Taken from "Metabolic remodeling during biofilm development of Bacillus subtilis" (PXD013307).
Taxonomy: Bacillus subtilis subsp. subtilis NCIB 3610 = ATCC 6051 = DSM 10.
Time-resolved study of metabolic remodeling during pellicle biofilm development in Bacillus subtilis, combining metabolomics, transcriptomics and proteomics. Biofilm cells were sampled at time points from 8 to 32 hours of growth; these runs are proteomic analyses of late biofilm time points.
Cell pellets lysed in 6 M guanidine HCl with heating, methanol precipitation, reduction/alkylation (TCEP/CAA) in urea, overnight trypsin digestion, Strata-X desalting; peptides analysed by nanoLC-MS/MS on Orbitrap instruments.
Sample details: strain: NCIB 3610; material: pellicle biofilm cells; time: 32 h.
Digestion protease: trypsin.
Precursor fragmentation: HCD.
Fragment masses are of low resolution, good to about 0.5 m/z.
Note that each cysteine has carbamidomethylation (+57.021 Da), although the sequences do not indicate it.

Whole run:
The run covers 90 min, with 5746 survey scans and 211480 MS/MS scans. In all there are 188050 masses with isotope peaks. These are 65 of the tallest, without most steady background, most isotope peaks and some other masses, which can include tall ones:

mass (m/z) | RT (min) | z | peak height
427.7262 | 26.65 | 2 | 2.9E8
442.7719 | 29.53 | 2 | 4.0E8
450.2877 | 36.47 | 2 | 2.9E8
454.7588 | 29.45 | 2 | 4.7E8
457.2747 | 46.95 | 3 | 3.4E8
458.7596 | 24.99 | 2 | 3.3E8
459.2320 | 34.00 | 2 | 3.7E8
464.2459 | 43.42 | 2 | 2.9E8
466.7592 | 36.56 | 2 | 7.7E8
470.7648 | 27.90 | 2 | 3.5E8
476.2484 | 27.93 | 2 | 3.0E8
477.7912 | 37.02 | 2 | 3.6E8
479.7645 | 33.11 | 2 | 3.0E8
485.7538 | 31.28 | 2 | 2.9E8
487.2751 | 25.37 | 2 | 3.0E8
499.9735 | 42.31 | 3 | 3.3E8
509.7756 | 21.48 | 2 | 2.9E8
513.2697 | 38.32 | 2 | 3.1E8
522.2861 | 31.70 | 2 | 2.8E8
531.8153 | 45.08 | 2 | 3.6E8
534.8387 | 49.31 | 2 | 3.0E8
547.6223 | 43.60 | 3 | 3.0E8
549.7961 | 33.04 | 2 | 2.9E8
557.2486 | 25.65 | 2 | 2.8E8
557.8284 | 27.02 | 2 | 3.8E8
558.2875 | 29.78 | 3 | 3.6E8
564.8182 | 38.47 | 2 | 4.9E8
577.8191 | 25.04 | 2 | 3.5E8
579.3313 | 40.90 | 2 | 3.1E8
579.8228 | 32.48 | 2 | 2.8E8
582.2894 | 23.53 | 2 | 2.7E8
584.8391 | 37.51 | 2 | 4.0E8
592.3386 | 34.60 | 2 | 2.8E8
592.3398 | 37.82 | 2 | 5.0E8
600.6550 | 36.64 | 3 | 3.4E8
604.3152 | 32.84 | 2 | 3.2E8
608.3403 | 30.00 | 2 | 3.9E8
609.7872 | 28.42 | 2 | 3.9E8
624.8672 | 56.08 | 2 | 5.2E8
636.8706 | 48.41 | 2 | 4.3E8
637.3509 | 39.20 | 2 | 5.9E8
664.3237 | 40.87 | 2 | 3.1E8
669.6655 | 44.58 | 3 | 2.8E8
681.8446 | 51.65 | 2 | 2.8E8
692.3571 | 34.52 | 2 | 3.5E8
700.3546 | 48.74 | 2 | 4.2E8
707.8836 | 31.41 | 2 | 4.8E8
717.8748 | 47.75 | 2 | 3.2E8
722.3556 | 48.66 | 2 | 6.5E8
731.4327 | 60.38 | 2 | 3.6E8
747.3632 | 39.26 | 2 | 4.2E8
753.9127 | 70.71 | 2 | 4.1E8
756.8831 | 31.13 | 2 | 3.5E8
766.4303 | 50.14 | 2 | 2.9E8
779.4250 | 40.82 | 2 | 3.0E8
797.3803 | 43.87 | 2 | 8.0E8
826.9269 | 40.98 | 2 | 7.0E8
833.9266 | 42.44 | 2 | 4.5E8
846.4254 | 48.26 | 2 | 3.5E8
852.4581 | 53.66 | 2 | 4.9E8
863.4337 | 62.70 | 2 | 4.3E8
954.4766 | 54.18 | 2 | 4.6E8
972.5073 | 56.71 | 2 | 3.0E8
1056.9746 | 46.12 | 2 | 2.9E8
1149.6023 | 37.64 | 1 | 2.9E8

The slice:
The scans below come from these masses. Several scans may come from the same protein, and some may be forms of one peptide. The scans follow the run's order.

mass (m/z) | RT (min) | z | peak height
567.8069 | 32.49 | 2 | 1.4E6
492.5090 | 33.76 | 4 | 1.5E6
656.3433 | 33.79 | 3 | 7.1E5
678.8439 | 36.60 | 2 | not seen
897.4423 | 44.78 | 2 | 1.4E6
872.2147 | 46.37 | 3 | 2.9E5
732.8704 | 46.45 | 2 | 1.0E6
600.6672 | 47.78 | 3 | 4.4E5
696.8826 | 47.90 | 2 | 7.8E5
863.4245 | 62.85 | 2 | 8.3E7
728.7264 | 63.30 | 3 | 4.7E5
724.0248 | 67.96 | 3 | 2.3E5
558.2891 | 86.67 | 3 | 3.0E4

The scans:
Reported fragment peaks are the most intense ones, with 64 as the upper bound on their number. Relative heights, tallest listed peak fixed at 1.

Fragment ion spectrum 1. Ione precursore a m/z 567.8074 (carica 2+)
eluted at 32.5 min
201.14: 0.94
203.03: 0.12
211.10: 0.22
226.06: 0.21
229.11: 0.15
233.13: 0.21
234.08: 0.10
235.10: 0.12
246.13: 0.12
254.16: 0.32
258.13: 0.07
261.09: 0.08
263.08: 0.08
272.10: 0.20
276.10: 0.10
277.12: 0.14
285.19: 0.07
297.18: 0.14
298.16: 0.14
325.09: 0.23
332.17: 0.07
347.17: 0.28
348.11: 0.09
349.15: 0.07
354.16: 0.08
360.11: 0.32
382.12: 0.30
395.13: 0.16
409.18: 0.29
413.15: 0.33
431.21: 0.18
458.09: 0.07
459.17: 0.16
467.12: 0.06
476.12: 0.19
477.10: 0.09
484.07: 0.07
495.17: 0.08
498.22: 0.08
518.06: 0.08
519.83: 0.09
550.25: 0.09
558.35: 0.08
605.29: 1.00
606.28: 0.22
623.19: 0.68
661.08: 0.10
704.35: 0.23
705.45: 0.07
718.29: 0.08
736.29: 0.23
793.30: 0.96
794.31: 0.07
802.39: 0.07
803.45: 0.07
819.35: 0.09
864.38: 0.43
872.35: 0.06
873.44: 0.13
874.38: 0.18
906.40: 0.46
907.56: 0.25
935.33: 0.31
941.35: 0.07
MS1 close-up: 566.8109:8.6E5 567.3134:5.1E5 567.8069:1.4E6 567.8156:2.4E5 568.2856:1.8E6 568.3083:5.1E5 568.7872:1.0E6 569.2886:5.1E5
What each peak is: 246.13 y(2); 409.18 y(3); 605.29 y(5); 704.35 y(6); 819.35 y(7); 906.40 y(8); 431.21 b(4); 802.39 y(7)-NH3; 211.10 b(2)-H2O; 298.16 b(3)-H2O; 413.15 b(4)-H2O; 872.35 b(8)-NH3; 201.14 a(2); 229.11 b(2) or y(2)-NH3; 606.28 y(5) 13C; 705.45 y(6) 13C; 907.56 y(8) 13C
Peptide: EVSDVPVYVK (confidence 99%)

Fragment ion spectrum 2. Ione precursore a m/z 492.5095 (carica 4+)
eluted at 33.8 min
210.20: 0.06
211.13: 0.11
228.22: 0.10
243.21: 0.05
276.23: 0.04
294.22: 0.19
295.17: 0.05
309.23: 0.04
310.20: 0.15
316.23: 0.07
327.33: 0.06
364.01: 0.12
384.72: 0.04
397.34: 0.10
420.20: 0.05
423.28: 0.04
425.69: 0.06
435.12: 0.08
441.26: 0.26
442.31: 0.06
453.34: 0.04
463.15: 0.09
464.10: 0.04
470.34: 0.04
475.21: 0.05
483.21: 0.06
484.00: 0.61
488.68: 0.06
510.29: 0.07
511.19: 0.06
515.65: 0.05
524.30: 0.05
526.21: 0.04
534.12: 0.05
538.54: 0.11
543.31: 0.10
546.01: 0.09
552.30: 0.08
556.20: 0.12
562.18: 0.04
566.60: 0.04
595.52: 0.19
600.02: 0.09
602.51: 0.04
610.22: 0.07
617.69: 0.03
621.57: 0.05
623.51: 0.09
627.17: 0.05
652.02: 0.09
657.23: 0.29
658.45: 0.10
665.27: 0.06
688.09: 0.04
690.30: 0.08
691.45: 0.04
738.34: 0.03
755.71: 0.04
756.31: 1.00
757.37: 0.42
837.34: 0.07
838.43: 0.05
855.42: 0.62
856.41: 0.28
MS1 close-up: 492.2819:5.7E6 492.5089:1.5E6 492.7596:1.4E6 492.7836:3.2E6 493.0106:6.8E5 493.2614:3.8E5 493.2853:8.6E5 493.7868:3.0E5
What each peak is: 310.20 y(2); 423.28 y(3); 552.30 y(4); 665.27 y(5); 621.57 y(10)(2+); 600.02 y(14)(3+); 623.51 y(15)(3+); 228.22 b(4)(2+); 364.01 b(6)(2+); 538.54 b(9)(2+); 595.52 b(10)(2+); 397.34 b(10)(3+); 652.02 b(11)(2+)
Peptide: VAHFRDPDHNLIEIYK (confidence 99%)

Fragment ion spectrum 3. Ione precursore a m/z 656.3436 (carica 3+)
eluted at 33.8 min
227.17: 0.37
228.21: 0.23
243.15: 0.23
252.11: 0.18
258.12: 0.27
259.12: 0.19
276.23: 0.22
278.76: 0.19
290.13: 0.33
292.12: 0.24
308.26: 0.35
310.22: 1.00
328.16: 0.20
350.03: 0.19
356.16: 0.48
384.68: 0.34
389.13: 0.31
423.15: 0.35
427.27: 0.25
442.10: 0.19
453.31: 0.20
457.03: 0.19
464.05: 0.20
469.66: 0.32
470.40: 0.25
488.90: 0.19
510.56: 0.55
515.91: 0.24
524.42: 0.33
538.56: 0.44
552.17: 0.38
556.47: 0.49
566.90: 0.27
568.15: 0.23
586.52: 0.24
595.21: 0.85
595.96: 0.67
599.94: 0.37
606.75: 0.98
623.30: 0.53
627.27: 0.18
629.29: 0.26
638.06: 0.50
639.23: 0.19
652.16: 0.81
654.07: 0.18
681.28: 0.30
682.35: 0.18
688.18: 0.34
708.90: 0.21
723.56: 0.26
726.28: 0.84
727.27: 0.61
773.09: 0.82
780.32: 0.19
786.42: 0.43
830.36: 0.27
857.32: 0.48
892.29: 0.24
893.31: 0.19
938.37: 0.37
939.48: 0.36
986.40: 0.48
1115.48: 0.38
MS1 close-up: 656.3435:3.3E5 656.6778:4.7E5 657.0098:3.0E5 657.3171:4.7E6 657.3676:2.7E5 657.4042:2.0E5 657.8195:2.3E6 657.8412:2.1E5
Same neutral mass as scan 2, at another charge and at about the same time. Recurring here: that scan's b(9)(2+), b(10)(2+), b(11)(2+), y(2), y(3), y(4), y(14)(3+) and y(15)(3+).
What each peak is: 310.22 y(2); 423.15 y(3); 552.17 y(4); 892.29 y(7); 830.36 y(13)(2+); 599.94 y(14)(3+); 623.30 y(15)(3+); 308.26 b(3); 726.28 b(6); 938.37 b(8); 469.66 b(8)(2+); 538.56 b(9)(2+); 595.21 b(10)(2+); 652.16 b(11)(2+); 773.09 b(13)(2+); 292.12 y(2)-H2O; 427.27 a(4)
Peptide: VAHFRDPDHNLIEIYK (confidence 99%)

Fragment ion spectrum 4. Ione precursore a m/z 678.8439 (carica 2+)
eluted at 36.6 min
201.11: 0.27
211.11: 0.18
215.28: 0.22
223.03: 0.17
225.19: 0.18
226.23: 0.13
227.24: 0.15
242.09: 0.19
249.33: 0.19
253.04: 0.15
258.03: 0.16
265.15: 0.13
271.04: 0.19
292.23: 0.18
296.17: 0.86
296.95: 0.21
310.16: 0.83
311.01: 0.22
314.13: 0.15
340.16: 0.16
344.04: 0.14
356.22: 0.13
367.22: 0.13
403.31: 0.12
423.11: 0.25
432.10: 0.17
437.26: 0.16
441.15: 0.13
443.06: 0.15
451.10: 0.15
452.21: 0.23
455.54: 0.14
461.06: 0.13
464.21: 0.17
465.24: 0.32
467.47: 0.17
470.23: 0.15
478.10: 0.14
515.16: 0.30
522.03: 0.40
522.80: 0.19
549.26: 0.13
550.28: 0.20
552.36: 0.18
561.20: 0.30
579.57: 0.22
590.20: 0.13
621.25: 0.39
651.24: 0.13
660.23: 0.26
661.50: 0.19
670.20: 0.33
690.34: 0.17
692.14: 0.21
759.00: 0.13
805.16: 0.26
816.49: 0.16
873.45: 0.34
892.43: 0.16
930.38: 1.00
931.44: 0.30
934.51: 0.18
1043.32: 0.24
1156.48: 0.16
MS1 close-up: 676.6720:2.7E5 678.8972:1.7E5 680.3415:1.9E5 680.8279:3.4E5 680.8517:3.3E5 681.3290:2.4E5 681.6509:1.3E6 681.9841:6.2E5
Relative to scan 2, the neutral mass is about 610.34 Da lighter. Recurring here: scan 2's y(2), y(3), y(4) and y(10)(2+).
What each peak is: 310.16 y(2); 423.11 y(3); 552.36 y(4); 892.43 y(7); 621.25 y(10)(2+); 465.24 b(4); 692.14 b(6); 805.16 b(7); 934.51 b(8); 561.20 b(5)-H2O; 670.20 parent-H2O(2+)
Peptide: DPDHNLIEIYK (confidence 99%)

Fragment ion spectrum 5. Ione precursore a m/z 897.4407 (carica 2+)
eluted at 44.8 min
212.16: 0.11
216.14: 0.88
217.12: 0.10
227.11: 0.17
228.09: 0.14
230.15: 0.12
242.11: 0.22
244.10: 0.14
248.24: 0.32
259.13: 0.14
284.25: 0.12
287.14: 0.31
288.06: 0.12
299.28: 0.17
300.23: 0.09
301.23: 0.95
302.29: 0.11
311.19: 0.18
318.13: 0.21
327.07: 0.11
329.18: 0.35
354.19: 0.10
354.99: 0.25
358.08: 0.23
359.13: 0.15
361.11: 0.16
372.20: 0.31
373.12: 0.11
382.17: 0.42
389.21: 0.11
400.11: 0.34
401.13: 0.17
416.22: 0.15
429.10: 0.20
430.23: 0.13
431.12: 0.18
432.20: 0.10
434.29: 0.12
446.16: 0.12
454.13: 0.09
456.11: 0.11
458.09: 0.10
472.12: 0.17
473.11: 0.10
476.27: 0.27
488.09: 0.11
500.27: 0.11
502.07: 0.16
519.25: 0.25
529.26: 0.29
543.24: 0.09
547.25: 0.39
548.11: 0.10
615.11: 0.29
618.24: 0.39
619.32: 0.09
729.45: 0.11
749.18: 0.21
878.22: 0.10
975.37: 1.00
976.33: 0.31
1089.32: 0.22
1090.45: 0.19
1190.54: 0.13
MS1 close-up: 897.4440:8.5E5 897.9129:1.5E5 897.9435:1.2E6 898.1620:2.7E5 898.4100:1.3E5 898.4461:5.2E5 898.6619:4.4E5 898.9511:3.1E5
What each peak is: 248.24 y(2); 361.11 y(3); 476.27 y(4); 618.24 y(6); 749.18 y(7); 878.22 y(8); 975.37 y(9); 1089.32 y(10); 1190.54 y(11); 216.14 b(3); 329.18 b(4); 400.11 b(5); 311.19 b(4)-H2O; 382.17 b(5)-H2O; 372.20 a(5); 519.25 a(6); 529.26 b(6)-H2O or y(5)-H2O; 547.25 y(5) or b(6); 619.32 y(6) 13C; 976.33 y(9) 13C; 1090.45 y(10) 13C
Peptide: TGGIAFGTNPEMAADLTK (confidence 99%)

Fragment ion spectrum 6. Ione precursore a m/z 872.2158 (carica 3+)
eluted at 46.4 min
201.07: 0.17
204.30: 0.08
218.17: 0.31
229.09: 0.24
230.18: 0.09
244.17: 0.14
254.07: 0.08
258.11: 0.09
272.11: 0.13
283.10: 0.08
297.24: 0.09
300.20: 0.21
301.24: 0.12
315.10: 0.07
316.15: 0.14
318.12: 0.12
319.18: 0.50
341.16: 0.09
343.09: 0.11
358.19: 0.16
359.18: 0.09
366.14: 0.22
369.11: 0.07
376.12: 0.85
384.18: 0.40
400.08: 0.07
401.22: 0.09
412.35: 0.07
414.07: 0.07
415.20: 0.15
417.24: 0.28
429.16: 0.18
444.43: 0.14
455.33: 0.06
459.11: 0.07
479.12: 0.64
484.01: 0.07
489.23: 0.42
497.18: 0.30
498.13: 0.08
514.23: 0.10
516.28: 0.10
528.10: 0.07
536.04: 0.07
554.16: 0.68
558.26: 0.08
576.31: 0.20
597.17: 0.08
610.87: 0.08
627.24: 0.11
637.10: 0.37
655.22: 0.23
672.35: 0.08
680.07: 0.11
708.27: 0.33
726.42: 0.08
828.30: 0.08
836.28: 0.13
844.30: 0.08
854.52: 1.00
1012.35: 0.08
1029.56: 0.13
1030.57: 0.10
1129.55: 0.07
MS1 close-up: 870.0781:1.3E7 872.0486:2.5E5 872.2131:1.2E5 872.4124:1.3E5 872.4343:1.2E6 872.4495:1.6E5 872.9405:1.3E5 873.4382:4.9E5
What each peak is: none made
Peptide: not identified

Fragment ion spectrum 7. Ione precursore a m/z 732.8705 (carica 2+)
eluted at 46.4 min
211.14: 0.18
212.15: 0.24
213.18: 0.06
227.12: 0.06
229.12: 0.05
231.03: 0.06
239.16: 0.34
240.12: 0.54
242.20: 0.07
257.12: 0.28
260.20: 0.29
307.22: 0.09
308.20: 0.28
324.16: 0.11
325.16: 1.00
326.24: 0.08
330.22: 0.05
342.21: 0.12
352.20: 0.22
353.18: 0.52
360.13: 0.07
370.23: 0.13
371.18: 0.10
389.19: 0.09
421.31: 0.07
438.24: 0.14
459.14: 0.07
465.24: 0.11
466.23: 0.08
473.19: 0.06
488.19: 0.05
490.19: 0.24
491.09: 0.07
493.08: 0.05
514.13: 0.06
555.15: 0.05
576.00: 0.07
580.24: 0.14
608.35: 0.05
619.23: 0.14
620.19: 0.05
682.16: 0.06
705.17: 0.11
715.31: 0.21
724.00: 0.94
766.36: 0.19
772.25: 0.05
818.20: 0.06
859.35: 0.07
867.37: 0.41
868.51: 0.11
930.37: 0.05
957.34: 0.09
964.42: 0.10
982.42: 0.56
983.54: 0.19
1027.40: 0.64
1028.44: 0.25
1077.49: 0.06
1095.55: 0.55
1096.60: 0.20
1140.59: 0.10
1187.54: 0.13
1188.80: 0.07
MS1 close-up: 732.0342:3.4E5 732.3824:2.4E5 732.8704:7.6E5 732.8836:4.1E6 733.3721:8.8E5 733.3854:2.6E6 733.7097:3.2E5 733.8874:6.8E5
What each peak is: 555.15 y(5); 715.31 y(6); 772.25 y(7); 859.35 y(8); 930.37 y(9); 1027.40 y(10); 514.13 y(10)(2+); 1140.59 y(11); 212.15 b(2); 325.16 b(3); 438.24 b(4); 307.22 b(3)-H2O; 308.20 b(3)-NH3; 421.31 b(4)-NH3; 724.00 parent-H2O(2+); 1028.44 y(10) 13C
Peptide: NPIIPASGCFGFGK (confidence 99%)

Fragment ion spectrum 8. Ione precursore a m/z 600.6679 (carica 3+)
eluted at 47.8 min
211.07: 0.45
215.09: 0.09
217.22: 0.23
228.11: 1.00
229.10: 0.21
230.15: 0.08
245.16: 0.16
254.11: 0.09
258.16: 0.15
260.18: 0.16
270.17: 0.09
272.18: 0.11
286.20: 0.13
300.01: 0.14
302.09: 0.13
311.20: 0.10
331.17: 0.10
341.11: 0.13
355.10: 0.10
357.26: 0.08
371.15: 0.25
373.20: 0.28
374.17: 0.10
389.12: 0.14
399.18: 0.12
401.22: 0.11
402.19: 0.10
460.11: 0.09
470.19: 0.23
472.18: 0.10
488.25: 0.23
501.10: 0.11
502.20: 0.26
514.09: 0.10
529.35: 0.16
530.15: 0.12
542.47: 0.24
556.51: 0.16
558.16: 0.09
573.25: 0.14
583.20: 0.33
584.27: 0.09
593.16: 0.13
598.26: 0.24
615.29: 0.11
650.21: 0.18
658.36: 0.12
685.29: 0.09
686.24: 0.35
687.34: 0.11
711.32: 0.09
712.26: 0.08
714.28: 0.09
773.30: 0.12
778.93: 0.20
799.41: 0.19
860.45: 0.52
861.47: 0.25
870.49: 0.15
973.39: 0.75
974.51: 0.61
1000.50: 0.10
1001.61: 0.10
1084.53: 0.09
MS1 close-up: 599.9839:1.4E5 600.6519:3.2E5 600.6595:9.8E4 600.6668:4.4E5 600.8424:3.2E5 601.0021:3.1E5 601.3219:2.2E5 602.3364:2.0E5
What each peak is: 598.26 y(5); 711.32 y(6); 1000.50 y(9); 685.29 y(13)(2+); 245.16 b(2); 502.20 b(4); 615.29 b(5); 286.20 y(2)-NH3; 217.22 a(2); 501.10 y(9)(2+) or y(4); 650.21 y(12)(2+) or b(12)(2+)
Peptide: LMWALGQSSDLPVVKR (confidence 99%)

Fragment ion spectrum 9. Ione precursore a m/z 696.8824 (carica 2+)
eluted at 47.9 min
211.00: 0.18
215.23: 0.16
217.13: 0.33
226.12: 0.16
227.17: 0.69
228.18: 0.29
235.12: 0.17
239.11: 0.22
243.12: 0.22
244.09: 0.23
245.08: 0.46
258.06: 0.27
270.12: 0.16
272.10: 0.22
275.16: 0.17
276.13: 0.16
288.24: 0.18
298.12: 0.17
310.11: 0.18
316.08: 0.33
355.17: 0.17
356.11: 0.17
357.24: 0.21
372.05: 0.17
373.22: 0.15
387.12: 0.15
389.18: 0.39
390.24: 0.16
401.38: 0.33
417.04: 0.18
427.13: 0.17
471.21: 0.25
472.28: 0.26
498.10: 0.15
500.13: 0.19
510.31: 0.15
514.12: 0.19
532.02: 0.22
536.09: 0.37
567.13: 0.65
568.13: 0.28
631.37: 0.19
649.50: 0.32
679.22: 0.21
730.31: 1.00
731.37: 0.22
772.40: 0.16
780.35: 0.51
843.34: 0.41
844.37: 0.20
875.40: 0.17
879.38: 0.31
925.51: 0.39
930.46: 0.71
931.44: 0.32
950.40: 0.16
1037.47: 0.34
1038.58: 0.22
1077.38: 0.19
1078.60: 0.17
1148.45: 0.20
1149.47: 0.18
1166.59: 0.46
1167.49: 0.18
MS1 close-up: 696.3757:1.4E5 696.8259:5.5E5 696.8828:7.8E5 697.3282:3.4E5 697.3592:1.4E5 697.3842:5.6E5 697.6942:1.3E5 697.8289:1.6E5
What each peak is: 275.16 y(2); 389.18 y(3); 536.09 y(4); 649.50 y(5); 780.35 y(6); 879.38 y(7); 950.40 y(8); 1037.47 y(9); 1166.59 y(10); 227.17 b(2); 514.12 b(5); 258.06 y(2)-NH3; 631.37 y(5)-H2O or y(11)-H2O(2+); 1038.58 y(9) 13C; 1167.49 y(10) 13C
Peptide: IIESAVMLFNQK (confidence 99%)

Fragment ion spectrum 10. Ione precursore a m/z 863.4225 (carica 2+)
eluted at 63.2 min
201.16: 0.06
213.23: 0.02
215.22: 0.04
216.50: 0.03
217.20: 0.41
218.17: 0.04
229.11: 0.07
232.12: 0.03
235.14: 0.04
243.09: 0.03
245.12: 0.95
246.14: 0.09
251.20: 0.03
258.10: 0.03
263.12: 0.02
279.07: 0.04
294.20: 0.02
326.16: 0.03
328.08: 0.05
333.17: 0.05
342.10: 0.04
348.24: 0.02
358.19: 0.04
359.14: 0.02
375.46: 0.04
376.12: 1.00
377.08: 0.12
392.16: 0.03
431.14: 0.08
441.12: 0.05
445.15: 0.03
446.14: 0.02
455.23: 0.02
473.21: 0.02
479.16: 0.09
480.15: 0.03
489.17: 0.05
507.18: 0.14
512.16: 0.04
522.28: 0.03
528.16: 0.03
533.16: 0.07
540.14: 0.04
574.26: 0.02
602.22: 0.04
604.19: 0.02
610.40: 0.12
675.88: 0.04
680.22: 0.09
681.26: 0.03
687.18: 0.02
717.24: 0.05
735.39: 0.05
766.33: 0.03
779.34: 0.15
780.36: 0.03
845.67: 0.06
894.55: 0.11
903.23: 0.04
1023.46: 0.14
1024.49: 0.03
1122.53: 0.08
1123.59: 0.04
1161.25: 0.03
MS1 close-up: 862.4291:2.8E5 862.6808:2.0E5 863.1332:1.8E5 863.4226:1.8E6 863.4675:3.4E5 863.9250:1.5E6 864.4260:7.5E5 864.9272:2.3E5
What each peak is: none made
Peptide: no peptide assigned

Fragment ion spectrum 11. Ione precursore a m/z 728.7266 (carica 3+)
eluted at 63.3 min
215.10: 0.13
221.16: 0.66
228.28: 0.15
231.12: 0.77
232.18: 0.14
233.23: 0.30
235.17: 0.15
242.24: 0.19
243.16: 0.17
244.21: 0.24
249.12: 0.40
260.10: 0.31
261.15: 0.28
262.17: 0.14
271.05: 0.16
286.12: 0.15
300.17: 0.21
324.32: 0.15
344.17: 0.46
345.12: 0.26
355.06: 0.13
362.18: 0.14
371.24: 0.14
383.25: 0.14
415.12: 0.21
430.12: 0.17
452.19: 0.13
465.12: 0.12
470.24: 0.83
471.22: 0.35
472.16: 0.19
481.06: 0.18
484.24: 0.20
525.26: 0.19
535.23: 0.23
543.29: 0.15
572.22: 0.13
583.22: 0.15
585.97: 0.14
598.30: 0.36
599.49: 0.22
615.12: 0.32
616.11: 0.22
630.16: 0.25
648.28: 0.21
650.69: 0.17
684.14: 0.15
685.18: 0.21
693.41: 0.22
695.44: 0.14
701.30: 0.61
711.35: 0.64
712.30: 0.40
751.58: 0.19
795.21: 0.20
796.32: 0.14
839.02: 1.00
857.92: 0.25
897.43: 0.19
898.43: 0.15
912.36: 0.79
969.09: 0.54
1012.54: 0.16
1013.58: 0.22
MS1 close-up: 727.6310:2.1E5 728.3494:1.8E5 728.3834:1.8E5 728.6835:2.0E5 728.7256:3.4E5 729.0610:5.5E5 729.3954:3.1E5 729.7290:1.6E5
What each peak is: 260.10 y(2); 470.24 y(4); 598.30 y(5); 711.35 y(6); 1012.54 y(9); 650.69 y(11)(2+); 751.58 y(13)(2+); 795.21 y(14)(2+); 912.36 y(16)(2+); 249.12 b(2); 362.18 b(3); 857.92 b(15)(2+); 452.19 y(4)-H2O; 693.41 y(6)-H2O; 231.12 b(2)-H2O; 344.17 b(3)-H2O; 221.16 a(2); 897.43 y(8) or b(16)-H2O(2+); 471.22 y(4) 13C
Peptide: FTLFSSSDTWDSVLKPILK (confidence 50%) or FTLFSSSDTWDSVLKPLLK (confidence 50%)
The sequence fits with Ile and with Leu.

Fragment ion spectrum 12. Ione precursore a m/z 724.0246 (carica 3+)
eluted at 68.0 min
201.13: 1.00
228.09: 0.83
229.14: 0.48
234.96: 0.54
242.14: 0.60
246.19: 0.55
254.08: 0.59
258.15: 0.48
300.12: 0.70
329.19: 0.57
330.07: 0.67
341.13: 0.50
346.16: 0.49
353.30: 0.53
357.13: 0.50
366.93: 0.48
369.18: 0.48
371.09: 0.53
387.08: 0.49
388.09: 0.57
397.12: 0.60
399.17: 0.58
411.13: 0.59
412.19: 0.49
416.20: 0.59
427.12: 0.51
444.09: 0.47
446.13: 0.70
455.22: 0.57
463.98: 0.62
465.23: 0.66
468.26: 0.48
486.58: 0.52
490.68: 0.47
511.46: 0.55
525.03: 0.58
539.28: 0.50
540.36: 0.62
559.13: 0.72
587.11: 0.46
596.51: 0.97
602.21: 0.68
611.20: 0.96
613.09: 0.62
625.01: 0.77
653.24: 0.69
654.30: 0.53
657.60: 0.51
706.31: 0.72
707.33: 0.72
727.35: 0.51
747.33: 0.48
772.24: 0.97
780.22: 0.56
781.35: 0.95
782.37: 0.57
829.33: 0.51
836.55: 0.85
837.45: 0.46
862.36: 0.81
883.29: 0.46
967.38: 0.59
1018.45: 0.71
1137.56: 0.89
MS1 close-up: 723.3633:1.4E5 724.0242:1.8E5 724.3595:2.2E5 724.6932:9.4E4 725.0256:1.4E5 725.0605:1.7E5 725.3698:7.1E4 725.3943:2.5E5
What each peak is: 539.28 y(4); 653.24 y(5); 781.35 y(7); 967.38 y(8); 201.13 b(2); 330.07 b(3); 387.08 b(4); 602.21 b(11)(2+); 706.31 y(6)-H2O; 782.37 y(7) 13C
Peptide: SLEGILDMLCAWGANHINR (confidence 90%)

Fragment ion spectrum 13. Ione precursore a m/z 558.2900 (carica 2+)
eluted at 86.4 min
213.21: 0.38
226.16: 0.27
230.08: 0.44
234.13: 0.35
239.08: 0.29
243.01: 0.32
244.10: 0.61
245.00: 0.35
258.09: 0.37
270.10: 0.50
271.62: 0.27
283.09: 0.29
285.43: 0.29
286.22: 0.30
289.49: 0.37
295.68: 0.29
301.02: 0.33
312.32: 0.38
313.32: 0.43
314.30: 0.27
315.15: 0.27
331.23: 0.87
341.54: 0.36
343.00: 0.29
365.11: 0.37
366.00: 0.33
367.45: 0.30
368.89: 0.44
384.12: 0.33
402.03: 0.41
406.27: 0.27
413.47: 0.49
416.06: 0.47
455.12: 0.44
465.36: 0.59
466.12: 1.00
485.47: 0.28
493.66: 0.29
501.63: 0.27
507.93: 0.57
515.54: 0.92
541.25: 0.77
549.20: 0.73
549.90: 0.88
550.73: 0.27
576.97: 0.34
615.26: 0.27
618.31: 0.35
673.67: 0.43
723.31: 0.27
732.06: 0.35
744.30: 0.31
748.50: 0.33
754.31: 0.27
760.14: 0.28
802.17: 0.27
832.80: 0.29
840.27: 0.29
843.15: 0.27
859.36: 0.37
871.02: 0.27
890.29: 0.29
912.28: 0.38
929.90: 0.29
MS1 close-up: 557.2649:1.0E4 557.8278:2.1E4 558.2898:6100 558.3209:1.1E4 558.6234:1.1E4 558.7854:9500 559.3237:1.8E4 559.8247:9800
What each peak is: 289.49 y(2); 501.63 y(4); 673.67 y(6)
Peptide: ELEADGVINR (confidence 70%)

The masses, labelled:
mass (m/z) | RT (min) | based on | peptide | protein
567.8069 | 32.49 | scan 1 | EVSDVPVYVK | pyrD
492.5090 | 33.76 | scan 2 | VAHFRDPDHNLIEIYK | yraH
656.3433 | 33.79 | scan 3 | VAHFRDPDHNLIEIYK | yraH
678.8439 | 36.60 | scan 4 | DPDHNLIEIYK | yraH
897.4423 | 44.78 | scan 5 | TGGIAFGTNPEMAADLTK | pyrD
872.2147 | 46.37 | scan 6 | unlabelled | -
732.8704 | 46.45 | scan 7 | NPIIPASGCFGFGK | pyrD
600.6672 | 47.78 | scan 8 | LMWALGQSSDLPVVKR | ansA
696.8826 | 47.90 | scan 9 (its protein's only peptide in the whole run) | IIESAVMLFNQK | yttP (rests on one peptide)
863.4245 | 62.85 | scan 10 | unlabelled | -
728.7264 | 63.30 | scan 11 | FTLFSSSDTWDSVLKPILK (I or L uncertain) | ydfB
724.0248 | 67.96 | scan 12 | SLEGILDMLCAWGANHINR | ytcD
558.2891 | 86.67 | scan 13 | ELEADGVINR (uncertain) | ytcD, if the peptide is right

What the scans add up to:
- Scans 1, 5 and 7: 3 peptides of Dihydroorotate dehydrogenase B (NAD(+)), catalytic subunit (pyrD, P25996). These scans cover residues 13-26, 133-150 and 154-163 of its 311 residues.
- Scans 2, 3 and 4: 2 peptides of Uncharacterized protein YraH (yraH, O07918). These scans cover residues 111-126 of its 128 residues.